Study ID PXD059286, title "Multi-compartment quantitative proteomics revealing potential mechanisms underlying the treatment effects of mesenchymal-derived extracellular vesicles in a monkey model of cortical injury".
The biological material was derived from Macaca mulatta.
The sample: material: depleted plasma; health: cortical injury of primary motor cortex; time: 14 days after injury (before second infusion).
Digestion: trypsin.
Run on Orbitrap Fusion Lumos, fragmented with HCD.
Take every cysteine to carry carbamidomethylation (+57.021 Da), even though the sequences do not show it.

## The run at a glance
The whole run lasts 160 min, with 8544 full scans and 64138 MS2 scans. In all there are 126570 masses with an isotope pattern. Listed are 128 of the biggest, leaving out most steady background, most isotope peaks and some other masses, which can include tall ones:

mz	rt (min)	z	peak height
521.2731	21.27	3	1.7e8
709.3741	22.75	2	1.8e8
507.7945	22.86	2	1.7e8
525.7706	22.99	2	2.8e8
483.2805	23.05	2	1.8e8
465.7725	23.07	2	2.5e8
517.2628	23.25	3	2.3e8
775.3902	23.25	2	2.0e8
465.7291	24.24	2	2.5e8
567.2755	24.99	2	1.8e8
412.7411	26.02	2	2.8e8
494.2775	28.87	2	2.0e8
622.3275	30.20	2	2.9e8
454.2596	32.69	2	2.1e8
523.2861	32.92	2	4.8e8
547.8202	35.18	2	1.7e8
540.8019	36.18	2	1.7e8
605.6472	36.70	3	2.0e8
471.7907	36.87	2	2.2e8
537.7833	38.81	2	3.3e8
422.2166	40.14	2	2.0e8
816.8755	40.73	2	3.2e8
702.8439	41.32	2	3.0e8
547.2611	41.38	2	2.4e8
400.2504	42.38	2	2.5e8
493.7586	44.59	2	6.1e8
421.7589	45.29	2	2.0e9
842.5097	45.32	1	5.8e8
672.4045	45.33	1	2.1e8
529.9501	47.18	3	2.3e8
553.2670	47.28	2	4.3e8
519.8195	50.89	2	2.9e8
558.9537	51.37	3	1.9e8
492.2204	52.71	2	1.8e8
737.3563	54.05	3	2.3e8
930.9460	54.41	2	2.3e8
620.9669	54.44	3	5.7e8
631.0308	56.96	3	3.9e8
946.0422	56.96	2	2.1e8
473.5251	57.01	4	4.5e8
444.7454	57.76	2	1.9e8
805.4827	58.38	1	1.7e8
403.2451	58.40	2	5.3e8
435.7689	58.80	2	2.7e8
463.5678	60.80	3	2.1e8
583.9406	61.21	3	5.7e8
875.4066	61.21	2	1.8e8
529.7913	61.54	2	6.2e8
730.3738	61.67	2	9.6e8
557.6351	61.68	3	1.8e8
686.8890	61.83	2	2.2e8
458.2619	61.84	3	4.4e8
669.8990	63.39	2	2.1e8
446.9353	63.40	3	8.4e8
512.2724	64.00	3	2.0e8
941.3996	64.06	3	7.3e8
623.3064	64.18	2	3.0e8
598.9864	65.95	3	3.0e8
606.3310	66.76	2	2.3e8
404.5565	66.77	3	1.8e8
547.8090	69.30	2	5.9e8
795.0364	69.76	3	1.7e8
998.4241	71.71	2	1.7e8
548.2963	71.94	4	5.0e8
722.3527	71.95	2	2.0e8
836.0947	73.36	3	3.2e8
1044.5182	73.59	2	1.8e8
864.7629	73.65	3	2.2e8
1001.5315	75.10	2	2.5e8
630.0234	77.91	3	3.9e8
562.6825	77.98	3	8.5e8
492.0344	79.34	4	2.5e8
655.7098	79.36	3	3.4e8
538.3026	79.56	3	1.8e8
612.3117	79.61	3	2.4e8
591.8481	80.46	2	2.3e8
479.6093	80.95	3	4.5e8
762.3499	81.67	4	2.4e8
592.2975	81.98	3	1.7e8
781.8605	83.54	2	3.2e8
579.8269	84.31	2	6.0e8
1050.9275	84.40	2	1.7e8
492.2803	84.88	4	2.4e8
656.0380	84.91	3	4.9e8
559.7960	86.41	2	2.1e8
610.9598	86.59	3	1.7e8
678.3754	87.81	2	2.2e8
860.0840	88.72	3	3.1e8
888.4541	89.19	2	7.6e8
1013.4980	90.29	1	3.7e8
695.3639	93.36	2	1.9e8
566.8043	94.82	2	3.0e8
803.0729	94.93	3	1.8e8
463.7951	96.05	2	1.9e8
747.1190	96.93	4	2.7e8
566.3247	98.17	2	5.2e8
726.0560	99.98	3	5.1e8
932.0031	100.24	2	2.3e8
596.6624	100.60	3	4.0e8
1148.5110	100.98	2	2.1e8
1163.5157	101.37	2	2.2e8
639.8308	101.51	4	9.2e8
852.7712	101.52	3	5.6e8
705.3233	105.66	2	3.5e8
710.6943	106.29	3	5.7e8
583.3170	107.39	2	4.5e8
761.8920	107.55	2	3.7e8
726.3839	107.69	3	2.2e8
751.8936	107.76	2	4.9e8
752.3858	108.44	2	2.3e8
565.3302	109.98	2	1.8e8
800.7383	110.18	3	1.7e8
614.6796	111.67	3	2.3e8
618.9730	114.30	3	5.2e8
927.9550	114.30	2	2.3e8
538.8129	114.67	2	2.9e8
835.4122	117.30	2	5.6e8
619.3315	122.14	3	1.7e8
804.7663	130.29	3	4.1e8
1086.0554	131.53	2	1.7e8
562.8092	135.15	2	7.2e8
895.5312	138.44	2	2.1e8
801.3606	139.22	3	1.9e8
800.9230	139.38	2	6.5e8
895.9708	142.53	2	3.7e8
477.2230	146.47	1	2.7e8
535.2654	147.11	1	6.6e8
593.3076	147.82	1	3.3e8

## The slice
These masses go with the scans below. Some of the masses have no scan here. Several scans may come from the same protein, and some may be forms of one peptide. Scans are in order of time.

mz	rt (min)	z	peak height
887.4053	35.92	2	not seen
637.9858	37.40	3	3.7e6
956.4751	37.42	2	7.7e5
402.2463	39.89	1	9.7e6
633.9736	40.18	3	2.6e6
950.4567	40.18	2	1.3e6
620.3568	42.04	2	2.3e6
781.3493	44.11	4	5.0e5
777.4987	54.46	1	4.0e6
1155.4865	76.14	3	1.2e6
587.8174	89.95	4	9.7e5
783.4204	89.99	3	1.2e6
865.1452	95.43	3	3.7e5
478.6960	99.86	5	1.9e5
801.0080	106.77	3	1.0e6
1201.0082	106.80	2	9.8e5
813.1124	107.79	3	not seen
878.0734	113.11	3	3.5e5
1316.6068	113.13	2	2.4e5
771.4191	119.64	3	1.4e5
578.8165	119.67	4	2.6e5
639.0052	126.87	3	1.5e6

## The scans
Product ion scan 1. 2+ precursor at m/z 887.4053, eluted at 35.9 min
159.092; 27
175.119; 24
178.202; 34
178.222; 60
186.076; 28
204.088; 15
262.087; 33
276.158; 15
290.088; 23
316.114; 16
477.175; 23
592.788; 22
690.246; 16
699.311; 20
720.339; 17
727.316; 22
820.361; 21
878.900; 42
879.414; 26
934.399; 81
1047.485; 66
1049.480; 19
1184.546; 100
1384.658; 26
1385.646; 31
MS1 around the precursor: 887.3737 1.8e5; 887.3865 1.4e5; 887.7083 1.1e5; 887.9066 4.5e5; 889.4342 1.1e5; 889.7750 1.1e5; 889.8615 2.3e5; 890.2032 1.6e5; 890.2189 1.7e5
Candidate sequences:
* TCQSLHINEVCQER	0.99
Protein: von Willebrand factor (VWF, F5XVB6)
Interpreted peaks: 175.119: y1, 262.087: b2, 477.175: b4, 727.316: b6, 820.361: y6, 878.900: prec-NH3++, 934.399: y7, 1047.485: y8, 1184.546: y9, 1384.658: y11

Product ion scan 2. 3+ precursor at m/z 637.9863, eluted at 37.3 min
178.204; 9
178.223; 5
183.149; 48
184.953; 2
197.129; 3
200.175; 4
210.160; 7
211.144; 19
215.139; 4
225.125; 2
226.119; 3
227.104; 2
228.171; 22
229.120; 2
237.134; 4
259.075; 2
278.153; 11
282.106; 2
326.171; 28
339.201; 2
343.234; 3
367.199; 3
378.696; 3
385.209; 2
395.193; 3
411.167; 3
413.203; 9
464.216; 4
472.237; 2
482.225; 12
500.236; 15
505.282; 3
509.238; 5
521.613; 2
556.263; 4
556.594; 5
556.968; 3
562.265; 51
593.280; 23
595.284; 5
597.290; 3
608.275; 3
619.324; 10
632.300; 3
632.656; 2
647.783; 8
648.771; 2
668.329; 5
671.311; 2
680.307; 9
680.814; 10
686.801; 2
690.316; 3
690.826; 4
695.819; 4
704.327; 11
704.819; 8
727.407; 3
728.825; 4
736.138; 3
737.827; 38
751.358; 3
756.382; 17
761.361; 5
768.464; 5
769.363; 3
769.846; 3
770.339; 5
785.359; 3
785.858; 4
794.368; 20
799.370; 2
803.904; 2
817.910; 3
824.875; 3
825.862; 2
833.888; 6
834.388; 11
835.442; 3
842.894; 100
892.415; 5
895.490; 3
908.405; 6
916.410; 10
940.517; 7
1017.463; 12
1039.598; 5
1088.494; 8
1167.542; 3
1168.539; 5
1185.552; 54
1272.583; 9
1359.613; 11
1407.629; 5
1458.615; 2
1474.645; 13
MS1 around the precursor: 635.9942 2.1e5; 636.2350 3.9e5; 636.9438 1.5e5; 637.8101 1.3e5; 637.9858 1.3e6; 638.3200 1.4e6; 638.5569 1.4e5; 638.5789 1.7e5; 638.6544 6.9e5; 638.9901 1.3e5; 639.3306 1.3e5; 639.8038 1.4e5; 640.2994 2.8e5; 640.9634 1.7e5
Candidate sequences:
* KVPLDSSPATCHNNLMK	0.99
Protein: von Willebrand factor (VWF, F5XVB6)
Interpreted peaks: 197.129: int(VP), 200.175: a2, 210.160: b2-H2O, 211.144: b2-NH3, 228.171: b2, 229.120: int(LD), 278.153: y2, 326.171: int(PLD), 378.696: y6++, 413.203: int(PLDS), 500.236: int(PLDSS), 505.282: y4, 509.238: y8++, 562.265: y15+++, 593.280: y10++, 595.284: y16+++, 597.290: int(PLDSSP), 619.324: y5, 671.311: y12-H2O++, 680.307: y12++, 680.814: y12++ M+1, 695.819: b13-NH3++, 727.407: b7, 728.825: y13-H2O++, 737.827: y13++, 756.382: y6, 761.361: b14++, 785.359: y14-H2O++, 785.858: y14-NH3++, 794.368: y14++, 817.910: b15++, 833.888: y15-H2O++, 834.388: y15-NH3++, 842.894: y15++, 895.490: b9, 916.410: y7, 1017.463: y8, 1088.494: y9, 1167.542: y10-H2O, 1185.552: y10, 1272.583: y11, 1359.613: y12, 1474.645: y13

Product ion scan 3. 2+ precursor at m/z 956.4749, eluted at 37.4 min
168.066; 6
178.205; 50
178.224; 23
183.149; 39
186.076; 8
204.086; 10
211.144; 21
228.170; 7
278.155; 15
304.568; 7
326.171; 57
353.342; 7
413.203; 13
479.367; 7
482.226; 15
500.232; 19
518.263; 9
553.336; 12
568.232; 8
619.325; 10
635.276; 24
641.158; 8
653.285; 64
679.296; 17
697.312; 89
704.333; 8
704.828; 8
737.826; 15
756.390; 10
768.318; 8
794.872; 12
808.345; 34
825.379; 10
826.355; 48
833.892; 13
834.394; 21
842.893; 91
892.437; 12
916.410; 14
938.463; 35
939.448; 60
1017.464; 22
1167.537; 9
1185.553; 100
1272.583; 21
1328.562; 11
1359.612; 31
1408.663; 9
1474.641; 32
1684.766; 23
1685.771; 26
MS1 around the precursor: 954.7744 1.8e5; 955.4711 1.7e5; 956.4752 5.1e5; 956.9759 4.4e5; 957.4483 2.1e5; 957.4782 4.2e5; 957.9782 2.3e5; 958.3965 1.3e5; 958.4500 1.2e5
The same neutral mass as scan 2, in a different charge state and at about the same time. The peaks in common include scan 2's y7, y8, y10, y11, y12, y13, y13++ and y15++.
Candidate sequences:
* KVPLDSSPATCHNNLMK	0.99
Protein: von Willebrand factor (VWF, F5XVB6)
Interpreted peaks: 211.144: b2-NH3, 228.170: b2, 278.155: y2, 326.171: int(PLD), 413.203: int(PLDS), 500.232: y8-H2O++, 553.336: b5, 619.325: y5, 704.333: b13++, 737.826: y13++, 756.390: y6, 833.892: y15-H2O++, 834.394: y15-NH3++, 842.893: y15++, 892.437: y16++, 916.410: y7, 1017.464: y8, 1167.537: y10-H2O, 1185.553: y10, 1272.583: y11, 1359.612: y12, 1474.641: y13, 1684.766: y15, 1685.771: y15 M+1

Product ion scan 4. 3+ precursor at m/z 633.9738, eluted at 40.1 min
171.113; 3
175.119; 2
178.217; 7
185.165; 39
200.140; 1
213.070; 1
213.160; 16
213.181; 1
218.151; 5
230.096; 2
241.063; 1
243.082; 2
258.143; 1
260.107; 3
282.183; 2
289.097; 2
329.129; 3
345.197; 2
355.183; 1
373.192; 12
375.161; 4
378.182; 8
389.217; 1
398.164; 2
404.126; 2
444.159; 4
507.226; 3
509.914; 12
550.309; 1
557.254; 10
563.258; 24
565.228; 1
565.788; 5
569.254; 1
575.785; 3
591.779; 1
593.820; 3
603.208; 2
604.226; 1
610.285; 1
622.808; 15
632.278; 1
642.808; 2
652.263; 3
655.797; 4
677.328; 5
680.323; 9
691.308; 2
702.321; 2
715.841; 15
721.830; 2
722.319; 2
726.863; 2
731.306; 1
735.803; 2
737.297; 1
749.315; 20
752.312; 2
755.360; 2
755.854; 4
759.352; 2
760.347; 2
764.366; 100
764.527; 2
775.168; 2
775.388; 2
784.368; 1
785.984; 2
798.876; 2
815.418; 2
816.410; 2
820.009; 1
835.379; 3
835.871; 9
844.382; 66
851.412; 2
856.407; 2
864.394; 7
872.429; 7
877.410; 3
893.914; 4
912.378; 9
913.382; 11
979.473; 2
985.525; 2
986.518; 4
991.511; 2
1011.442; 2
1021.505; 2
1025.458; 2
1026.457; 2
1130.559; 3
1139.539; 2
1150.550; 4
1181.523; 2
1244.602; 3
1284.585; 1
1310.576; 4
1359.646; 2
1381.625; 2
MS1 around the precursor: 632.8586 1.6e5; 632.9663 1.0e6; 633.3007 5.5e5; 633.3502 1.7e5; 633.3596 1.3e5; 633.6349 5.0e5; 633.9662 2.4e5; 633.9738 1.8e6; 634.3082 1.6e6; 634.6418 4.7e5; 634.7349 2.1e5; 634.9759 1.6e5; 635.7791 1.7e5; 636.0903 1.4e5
Candidate sequences:
* LVCPADNPRAEGLECAK	0.99
Protein: von Willebrand factor (VWF, F5XVB6)
Interpreted peaks: 185.165: a2, 200.140: y2-H2O, 213.160: b2, 218.151: y2, 260.107: int(VC), 329.129: int(CPA), 345.197: a3, 355.183: b3-H2O, 373.192: b3, 378.182: y3, 444.159: int(CPAD), 507.226: y4, 509.914: y14+++, 563.258: y15+++, 565.788: y10++, 622.808: y11++, 677.328: y6, 680.323: y12++, 715.841: y13++, 755.360: y14-H2O++, 755.854: y14-NH3++, 764.366: y14++, 835.379: y15-H2O++, 835.871: y15-NH3++, 844.382: y15++, 877.410: y8, 893.914: y16++, 1130.559: y10, 1244.602: y11, 1359.646: y12
Apparently also in the isolation window: AVCQDGKLIYPSCEEK (3+), giving 171.113: b2, 565.228: y4, 652.263: y5, 749.315: y6, 759.352: b7, 872.429: b8, 912.378: y7, 1025.458: y8

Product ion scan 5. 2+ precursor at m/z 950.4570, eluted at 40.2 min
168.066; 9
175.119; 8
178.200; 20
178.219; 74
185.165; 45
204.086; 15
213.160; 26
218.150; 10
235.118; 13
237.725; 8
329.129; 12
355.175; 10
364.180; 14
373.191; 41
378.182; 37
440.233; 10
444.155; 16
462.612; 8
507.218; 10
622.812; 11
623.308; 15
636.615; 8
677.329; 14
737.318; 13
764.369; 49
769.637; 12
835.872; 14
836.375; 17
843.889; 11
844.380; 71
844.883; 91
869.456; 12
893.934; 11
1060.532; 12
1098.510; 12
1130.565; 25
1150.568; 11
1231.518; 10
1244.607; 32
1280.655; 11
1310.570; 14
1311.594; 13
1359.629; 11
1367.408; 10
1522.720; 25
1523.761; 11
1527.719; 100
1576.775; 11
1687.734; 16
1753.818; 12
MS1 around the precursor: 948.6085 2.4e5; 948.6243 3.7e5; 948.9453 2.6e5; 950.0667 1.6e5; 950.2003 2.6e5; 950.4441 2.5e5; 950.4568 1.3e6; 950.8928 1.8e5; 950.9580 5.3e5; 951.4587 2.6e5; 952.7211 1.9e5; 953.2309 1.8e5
The same neutral mass as scan 4, in a different charge state and at about the same time. The peaks in common include that scan's y4, y6, y10, y11, y11++, y12, y14++ and y15++.
Candidate sequences:
* LVCPADNPRAEGLECAK	0.99
Protein: von Willebrand factor (VWF, F5XVB6)
Interpreted peaks: 185.165: a2, 213.160: b2, 218.150: y2, 329.129: int(CPA), 355.175: b3-H2O, 373.191: b3, 378.182: y3, 444.155: int(CPAD), 507.218: y4, 622.812: y11++, 677.329: y6, 764.369: y14++, 835.872: y15-NH3++, 836.375: y15-NH3++ M+1, 844.380: y15++, 844.883: y15++ M+1, 1130.565: y10, 1244.607: y11, 1359.629: y12, 1522.720: b14, 1527.719: y14, 1687.734: y15, 1753.818: b16

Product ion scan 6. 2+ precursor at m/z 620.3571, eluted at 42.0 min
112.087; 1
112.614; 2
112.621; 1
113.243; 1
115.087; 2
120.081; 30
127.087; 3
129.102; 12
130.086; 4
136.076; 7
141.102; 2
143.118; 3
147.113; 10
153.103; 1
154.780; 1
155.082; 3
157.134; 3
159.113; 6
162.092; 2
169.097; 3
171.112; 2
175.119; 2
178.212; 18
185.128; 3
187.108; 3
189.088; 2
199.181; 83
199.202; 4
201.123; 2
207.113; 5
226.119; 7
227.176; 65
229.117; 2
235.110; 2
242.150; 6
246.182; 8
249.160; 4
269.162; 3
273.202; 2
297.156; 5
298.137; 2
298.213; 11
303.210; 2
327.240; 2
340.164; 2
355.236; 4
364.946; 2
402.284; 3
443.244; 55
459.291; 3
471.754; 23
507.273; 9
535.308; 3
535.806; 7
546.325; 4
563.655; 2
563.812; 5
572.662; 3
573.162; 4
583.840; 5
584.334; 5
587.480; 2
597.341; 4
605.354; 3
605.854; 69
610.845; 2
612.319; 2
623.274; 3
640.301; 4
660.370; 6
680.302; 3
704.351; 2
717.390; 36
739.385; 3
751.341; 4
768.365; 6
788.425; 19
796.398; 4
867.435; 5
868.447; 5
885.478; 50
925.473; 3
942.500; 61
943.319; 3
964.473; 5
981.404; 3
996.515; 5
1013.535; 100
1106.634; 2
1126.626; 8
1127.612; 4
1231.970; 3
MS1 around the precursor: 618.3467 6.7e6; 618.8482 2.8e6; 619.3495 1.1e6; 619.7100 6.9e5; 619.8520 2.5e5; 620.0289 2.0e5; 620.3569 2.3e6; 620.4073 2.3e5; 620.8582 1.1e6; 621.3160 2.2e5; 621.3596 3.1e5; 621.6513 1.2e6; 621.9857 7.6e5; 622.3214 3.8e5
Candidate sequences:
* ILAGPAGNSNVVK	0.99
Protein: von Willebrand factor (VWF, F5XVB6)
Interpreted peaks: 127.087: int(GP-CO), 129.102: y1-H2O, 130.086: y1-NH3, 141.102: int(PA-CO), 147.113: y1, 155.082: int(GP), 157.134: int(LA-CO), 169.097: int(PA), 185.128: int(LA), 199.181: a2, 226.119: int(AGP), 227.176: b2, 242.150: int(LAG), 246.182: y2, 297.156: int(AGPA), 298.213: b3, 327.240: y3-H2O, 340.164: int(PAGN), 355.236: b4, 443.244: y9++, 459.291: y4, 471.754: y10++, 507.273: y11++, 546.325: y5, 563.812: y12++, 660.370: y6, 717.390: y7, 788.425: y8, 868.447: y9-NH3, 885.478: y9, 925.473: y10-NH3, 942.500: y10, 996.515: y11-NH3, 1013.535: y11, 1126.626: y12

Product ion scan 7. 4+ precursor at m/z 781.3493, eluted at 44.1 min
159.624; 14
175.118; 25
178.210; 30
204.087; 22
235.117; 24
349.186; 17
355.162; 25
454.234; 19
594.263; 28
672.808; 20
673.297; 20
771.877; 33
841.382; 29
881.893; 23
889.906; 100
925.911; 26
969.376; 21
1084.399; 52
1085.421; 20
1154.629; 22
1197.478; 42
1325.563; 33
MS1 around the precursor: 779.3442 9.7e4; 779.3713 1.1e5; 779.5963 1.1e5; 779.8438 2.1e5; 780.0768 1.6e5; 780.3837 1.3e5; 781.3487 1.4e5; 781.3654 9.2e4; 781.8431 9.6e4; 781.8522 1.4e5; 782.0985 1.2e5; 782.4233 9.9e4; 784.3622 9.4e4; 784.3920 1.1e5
Candidate sequences:
* CPCLHQGKEYAPGEAVKIDCNTCVCR	0.90
Protein: von Willebrand factor (VWF, F5XVB6)
Interpreted peaks: 175.118: y1, 355.162: int(APGE), 454.234: int(PGEAV), 841.382: y14++, 889.906: y15++, 969.376: y7, 1084.399: y8, 1197.478: y9, 1325.563: y10

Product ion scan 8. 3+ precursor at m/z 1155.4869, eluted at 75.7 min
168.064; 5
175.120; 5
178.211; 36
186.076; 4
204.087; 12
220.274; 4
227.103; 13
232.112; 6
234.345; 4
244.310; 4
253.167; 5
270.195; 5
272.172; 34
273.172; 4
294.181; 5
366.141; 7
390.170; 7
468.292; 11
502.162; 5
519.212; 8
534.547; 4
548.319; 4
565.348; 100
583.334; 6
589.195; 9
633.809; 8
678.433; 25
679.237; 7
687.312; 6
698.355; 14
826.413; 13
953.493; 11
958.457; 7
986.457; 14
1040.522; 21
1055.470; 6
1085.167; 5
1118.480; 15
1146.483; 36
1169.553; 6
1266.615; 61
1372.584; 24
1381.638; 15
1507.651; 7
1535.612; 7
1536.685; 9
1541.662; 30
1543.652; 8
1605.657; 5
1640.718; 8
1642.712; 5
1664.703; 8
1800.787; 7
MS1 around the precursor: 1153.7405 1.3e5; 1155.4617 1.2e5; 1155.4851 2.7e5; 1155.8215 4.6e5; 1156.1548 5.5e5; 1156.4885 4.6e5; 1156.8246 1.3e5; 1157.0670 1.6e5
Candidate sequences:
* LRQNADQCCPEYECVCDPESCDLPPVPR	0.99
Protein: von Willebrand factor (VWF, F5XVB6)
Interpreted peaks: 175.120: y1, 227.103: int(PE), 253.167: b2-NH3, 270.195: b2, 272.172: y2, 294.181: int(PPV), 390.170: int(PEY), 468.292: y4, 502.162: int(CDPE), 519.212: int(PEYE), 548.319: y5-NH3, 565.348: y5, 583.334: b5, 589.195: int(PESCD), 633.809: y11++, 678.433: y6, 679.237: int(PEYEC), 698.355: b6, 826.413: b7, 953.493: y8, 958.457: a8, 986.457: b8, 1040.522: y9, 1118.480: a9, 1146.483: b9, 1169.553: y10, 1266.615: y11, 1372.584: b11, 1381.638: y12, 1507.651: a12, 1535.612: b12, 1541.662: y13, 1640.718: y14, 1664.703: b13, 1800.787: y15

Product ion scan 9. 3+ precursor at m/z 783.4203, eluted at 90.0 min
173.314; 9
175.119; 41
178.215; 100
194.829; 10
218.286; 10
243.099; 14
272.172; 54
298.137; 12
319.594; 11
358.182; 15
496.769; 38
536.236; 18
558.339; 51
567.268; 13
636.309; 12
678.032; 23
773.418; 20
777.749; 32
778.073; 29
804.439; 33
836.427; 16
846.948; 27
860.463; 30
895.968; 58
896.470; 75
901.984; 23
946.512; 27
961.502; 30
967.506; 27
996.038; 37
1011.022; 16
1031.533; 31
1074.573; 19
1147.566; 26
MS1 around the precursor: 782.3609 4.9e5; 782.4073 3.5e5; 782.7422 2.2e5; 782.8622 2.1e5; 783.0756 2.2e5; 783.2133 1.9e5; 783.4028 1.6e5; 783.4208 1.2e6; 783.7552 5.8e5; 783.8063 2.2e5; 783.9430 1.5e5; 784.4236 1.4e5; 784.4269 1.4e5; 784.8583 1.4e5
Candidate sequences:
* SNRVTVFPIGIGDRYDAAQLR	0.90
Protein: von Willebrand factor (VWF, F5XVB6)
Interpreted peaks: 175.119: y1, 358.182: b3, 496.769: y8++, 558.339: y5, 777.749: prec-NH3+++, 804.439: b7, 836.427: y7, 895.968: b16++, 896.470: b16++ M+1, 946.512: y17++, 996.038: y18++, 1147.566: y10-NH3

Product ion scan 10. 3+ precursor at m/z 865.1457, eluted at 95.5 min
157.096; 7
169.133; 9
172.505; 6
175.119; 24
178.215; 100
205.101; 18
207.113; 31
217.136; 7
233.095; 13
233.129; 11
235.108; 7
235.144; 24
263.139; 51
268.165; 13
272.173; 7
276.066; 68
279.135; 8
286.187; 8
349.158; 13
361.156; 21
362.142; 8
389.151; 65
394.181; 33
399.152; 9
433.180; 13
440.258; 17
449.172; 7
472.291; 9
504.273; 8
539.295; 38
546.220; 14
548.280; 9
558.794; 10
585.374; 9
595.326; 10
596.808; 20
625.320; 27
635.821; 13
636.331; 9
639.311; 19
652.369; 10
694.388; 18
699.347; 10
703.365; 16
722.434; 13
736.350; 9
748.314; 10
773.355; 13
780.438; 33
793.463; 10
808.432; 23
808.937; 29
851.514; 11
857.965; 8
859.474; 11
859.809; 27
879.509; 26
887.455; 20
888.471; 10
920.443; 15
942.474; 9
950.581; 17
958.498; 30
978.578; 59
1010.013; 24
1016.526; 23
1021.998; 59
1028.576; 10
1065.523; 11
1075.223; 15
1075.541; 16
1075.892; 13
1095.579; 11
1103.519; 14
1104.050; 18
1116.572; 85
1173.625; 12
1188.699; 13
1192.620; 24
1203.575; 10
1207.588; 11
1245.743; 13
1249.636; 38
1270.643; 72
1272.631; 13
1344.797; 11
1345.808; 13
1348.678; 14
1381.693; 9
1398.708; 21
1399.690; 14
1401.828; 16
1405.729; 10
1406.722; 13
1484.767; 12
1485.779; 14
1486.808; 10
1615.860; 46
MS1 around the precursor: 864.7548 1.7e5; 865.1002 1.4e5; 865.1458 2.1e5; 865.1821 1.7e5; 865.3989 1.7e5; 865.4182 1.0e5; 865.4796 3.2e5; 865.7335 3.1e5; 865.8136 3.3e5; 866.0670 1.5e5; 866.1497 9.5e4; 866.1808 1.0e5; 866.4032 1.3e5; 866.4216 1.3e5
Candidate sequences:
* RLPGDIQVVPIGVGPHANVQELER	0.99
Protein: von Willebrand factor (VWF, F5XVB6)
Interpreted peaks: 175.119: y1, 268.165: int(LPG), 440.258: b8++, 539.295: b5, 548.280: y9++, 596.808: y10++, 625.320: y11++, 652.369: b6, 703.365: y13++, 780.438: b7, 808.432: y15++, 808.937: y15++ M+1, 851.514: a8, 857.965: y16++, 859.474: prec-NH3+++, 859.809: prec-NH3+++ M+1, 879.509: b8, 887.455: y7, 950.581: a9, 958.498: y8, 978.578: b9, 1188.699: b11, 1192.620: y10, 1245.743: b12, 1249.636: y11, 1344.797: b13, 1345.808: b13 M+1, 1401.828: b14, 1405.729: y13, 1406.722: y13 M+1, 1615.860: y15

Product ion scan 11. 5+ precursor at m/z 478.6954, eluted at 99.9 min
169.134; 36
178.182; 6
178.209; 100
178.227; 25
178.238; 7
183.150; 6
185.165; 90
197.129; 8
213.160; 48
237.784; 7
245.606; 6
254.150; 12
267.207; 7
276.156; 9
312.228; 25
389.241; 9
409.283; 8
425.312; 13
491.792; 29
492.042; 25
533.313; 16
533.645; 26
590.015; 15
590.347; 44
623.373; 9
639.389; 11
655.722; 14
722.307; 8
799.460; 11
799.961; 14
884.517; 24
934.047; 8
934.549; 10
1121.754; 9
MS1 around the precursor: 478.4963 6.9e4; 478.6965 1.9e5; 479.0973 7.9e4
Candidate sequences:
* VIVIPVGIGPHANLKQIHLIEK at M+1	0.90
Protein: von Willebrand factor (VWF, F5XVB6)
Interpreted peaks: 169.134: int(PV-CO), 185.165: a2, 197.129: int(PV), 213.160: b2, 254.150: int(PVG), 276.156: y2, 312.228: b3, 389.241: y3, 409.283: int(VIPV), 425.312: b4, 533.313: y14+++, 533.645: y14+++ M+1, 590.015: y16+++, 590.347: y16+++ M+1, 639.389: y5, 799.460: y14++, 799.961: y14++ M+1, 884.517: y16++, 934.047: y17++, 934.549: y17++ M+1

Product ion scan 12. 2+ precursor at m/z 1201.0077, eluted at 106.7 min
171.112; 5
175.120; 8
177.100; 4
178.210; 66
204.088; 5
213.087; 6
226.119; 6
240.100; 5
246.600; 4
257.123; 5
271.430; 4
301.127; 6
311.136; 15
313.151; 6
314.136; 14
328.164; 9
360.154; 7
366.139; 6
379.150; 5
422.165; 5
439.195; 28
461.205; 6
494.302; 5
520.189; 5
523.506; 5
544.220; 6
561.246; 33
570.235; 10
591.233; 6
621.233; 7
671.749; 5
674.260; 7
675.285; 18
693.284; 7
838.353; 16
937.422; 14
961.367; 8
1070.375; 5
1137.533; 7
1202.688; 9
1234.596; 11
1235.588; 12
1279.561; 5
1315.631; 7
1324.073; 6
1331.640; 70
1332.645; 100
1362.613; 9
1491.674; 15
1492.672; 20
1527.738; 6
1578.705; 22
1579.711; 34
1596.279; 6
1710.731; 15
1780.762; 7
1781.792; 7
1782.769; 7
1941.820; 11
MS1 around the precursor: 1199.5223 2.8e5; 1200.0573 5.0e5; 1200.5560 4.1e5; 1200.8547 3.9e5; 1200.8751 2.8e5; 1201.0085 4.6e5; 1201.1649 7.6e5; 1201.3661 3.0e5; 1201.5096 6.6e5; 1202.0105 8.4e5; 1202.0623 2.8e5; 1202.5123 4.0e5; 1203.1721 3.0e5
Candidate sequences:
* TPDFCAMSCPPSLVYNPCER	0.99
Protein: von Willebrand factor (VWF, F5XVB6)
Interpreted peaks: 171.112: a2, 175.120: y1, 314.136: b3, 360.154: int(PDF), 461.205: b4, 520.189: int(PDFC), 544.220: y4-NH3, 561.246: y4, 621.233: b5, 674.260: b6-H2O, 675.285: y5, 838.353: y6, 937.422: y7, 1070.375: b9, 1137.533: y9, 1234.596: y10, 1235.588: y10 M+1, 1331.640: y11, 1332.645: y11 M+1, 1491.674: y12, 1492.672: y12 M+1, 1578.705: y13, 1579.711: y13 M+1, 1780.762: y15

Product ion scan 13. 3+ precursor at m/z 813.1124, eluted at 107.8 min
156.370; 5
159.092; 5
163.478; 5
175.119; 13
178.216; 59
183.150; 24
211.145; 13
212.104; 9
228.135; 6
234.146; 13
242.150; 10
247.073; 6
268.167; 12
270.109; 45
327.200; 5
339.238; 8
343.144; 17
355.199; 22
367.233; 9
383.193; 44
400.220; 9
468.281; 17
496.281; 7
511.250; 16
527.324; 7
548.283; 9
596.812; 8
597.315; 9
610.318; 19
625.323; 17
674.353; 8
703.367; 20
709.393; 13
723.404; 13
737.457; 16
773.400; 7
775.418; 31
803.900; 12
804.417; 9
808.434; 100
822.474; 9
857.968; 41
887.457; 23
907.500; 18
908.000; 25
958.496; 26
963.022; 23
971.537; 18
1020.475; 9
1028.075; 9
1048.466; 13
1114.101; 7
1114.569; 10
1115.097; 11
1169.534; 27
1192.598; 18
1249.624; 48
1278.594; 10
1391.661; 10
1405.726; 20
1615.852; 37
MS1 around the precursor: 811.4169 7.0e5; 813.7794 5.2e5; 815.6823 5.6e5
Compared with scan 10, this peptide measures about 156.10 Da lighter. Shared peaks include scan 10's y10++, y11, y11++, y13, y13++, y15, y15++ and y16++. Shifted by that mass: that scan's b5 to 383.193 (b4 here), b6 to 496.281 (b5 here), b8 to 723.404 (b7 here), b9 to 822.474 (b8 here).
Candidate sequences:
* LPGDIQVVPIGVGPHANVQELER	0.99
Protein: von Willebrand factor (VWF, F5XVB6)
Interpreted peaks: 175.119: y1, 183.150: a2, 211.145: b2, 228.135: int(QV), 242.150: int(IQ), 268.167: b3, 270.109: int(PGD), 355.199: a4, 367.233: int(VPIG), 383.193: b4, 400.220: y3-NH3, 468.281: a5, 496.281: b5, 511.250: int(PGDIQ), 548.283: y9++, 596.812: y10++, 597.315: y10++ M+1, 610.318: int(PGDIQV), 625.323: y11++, 674.353: y5, 703.367: y13++, 723.404: b7, 775.418: y22+++, 808.434: y15++, 822.474: b8, 857.968: y16++, 887.457: y7, 907.500: y17++, 908.000: y17++ M+1, 958.496: y8, 963.022: y18-NH3++, 971.537: y18++, 1028.075: y19++, 1114.101: y21++, 1192.598: y10, 1249.624: y11, 1405.726: y13, 1615.852: y15

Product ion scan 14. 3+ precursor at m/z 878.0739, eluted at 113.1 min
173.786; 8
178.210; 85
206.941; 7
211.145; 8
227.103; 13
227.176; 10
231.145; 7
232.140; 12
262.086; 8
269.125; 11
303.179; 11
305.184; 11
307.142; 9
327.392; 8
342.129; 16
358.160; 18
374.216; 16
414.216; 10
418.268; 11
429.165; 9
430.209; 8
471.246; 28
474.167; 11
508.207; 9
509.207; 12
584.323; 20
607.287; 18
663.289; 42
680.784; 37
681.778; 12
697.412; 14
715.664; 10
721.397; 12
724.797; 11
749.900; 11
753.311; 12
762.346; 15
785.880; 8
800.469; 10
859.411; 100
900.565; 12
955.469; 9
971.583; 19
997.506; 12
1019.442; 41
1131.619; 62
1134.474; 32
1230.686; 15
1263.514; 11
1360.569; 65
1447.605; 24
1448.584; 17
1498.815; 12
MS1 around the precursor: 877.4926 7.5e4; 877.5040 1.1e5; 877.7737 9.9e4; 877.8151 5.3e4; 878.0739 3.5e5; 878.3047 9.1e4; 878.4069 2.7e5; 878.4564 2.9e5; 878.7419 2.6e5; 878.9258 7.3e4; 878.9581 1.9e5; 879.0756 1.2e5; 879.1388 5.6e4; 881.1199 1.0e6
Candidate sequences:
* ILDELLQTCVSPEDCPVCEAAGR	0.99
Protein: von Willebrand factor (VWF, F5XVB6)
Interpreted peaks: 227.103: int(PE), 227.176: b2, 232.140: y2, 262.086: int(TC), 303.179: y3, 342.129: int(PED), 358.160: int(LDE), 374.216: y4, 429.165: int(SPED), 430.209: y8++, 471.246: b4, 584.323: b5, 663.289: y6, 680.784: y12++, 697.412: b6, 859.411: y8, 1019.442: y9, 1134.474: y10, 1263.514: y11, 1360.569: y12, 1447.605: y13

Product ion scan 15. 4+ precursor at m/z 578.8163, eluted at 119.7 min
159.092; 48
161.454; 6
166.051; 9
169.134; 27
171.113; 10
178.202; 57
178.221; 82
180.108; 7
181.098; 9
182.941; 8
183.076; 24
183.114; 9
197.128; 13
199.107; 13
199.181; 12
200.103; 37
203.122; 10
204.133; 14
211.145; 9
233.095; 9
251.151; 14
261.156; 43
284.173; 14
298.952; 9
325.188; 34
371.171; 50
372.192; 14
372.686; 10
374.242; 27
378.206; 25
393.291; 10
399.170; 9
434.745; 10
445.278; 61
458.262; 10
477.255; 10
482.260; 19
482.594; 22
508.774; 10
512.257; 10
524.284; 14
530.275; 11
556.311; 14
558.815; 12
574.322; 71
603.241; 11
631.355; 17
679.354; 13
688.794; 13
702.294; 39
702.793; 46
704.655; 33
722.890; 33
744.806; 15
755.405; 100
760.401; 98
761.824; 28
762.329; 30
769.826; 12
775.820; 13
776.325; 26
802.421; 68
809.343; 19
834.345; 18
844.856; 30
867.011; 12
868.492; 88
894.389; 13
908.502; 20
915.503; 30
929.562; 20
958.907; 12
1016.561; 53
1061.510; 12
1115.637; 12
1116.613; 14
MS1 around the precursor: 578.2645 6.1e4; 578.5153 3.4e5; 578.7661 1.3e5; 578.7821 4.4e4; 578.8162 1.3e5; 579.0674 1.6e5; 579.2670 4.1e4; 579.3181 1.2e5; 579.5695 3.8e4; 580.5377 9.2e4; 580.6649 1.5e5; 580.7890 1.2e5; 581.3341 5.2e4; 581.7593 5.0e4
Candidate sequences:
* LQRIEDLPTMVTLGNSFLHK	0.90
Protein: von Willebrand factor (VWF, F5XVB6)
Interpreted peaks: 284.173: y2, 378.206: b6++, 434.745: b7++, 458.262: y8++, 482.260: y13+++, 482.594: y13+++ M+1, 508.774: y9++, 574.322: prec-H2O++++, 631.355: y5, 722.890: y13++, 755.405: b6, 802.421: y7, 868.492: b7, 915.503: y8, 1016.561: y9, 1115.637: y10

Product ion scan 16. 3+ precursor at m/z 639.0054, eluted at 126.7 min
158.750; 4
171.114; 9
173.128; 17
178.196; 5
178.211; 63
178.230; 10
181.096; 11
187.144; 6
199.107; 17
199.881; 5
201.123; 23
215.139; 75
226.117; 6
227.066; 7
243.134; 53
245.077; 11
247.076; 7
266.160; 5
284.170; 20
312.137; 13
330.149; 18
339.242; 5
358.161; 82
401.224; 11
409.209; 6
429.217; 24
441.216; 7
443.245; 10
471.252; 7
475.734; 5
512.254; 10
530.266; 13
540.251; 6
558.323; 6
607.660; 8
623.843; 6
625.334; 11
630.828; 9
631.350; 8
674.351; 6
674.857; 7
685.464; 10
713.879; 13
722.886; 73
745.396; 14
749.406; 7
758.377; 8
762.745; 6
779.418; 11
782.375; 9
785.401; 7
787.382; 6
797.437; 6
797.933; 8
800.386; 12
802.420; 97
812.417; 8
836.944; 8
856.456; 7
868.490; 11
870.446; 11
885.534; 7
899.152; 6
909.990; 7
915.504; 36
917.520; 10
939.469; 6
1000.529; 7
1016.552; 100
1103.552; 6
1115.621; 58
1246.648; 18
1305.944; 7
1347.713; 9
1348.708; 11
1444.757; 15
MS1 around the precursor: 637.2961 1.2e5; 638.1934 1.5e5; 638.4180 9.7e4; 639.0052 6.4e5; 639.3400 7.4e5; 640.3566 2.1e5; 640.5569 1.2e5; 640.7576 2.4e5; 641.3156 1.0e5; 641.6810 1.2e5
Compared with scan 15, this peptide measures about 397.24 Da lighter. Recurring here: that scan's y2, y5, y7, y8, y9, y10 and y13++. Shifted by that mass: that scan's b6 to 358.161 (b3 here), b7 to 471.252 (b4 here).
Candidate sequences:
* IEDLPTMVTLGNSFLHK	0.99
Protein: von Willebrand factor (VWF, F5XVB6)
Interpreted peaks: 171.114: int(LG), 173.128: int(VT-CO), 181.096: int(PT-H2O), 199.107: int(PT), 201.123: int(VT), 215.139: a2, 227.066: int(ED-H2O), 243.134: b2, 245.077: int(ED), 266.160: y2-H2O, 284.170: y2, 312.137: int(PTM-H2O), 330.149: int(PTM), 358.161: b3, 429.217: int(PTMV), 471.252: b4, 530.266: int(PTMVT), 558.323: y10++, 623.843: y11++, 631.350: y5, 674.351: y12++, 674.857: y12++ M+1, 713.879: y13-H2O++, 722.886: y13++, 745.396: y6, 779.418: y14++, 782.375: b7-H2O, 785.401: y7-NH3, 800.386: b7, 802.420: y7, 836.944: y15++, 915.504: y8, 1016.552: y9, 1115.621: y10, 1246.648: y11, 1347.713: y12, 1348.708: y12 M+1, 1444.757: y13

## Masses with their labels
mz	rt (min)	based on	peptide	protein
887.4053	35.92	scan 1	TCQSLHINEVCQER	VWF
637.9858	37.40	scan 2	KVPLDSSPATCHNNLMK	VWF
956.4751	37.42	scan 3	KVPLDSSPATCHNNLMK	VWF
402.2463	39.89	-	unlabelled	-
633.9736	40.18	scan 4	LVCPADNPRAEGLECAK	VWF
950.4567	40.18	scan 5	LVCPADNPRAEGLECAK	VWF
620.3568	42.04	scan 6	ILAGPAGNSNVVK	VWF
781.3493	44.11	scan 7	CPCLHQGKEYAPGEAVKIDCNTCVCR	VWF
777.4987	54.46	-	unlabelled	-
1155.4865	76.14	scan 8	LRQNADQCCPEYECVCDPESCDLPPVPR	VWF
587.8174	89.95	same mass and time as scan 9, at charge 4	SNRVTVFPIGIGDRYDAAQLR	VWF
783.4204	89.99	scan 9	SNRVTVFPIGIGDRYDAAQLR	VWF
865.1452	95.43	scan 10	RLPGDIQVVPIGVGPHANVQELER	VWF
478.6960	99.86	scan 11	VIVIPVGIGPHANLKQIHLIEK at M+1	VWF
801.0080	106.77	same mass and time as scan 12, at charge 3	TPDFCAMSCPPSLVYNPCER	VWF
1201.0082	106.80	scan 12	TPDFCAMSCPPSLVYNPCER	VWF
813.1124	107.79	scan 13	LPGDIQVVPIGVGPHANVQELER	VWF
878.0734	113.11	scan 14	ILDELLQTCVSPEDCPVCEAAGR	VWF
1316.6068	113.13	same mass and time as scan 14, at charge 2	ILDELLQTCVSPEDCPVCEAAGR	VWF
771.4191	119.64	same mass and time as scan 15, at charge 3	LQRIEDLPTMVTLGNSFLHK	VWF
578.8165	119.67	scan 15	LQRIEDLPTMVTLGNSFLHK	VWF
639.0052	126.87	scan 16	IEDLPTMVTLGNSFLHK	VWF

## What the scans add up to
- Scans 1, 2, 3, 4, 5, 6, 7, 8, 9, 10, 11, 12, 13, 14, 15 and 16: 14 peptides of von Willebrand factor (VWF, F5XVB6). These scans cover residues 311-324, 774-790, 827-852, 1036-1052, 1182-1204, 1409-1430, 1618-1641, 1817-1870, 2195-2214 and 2312-2339 of its 2813 residues.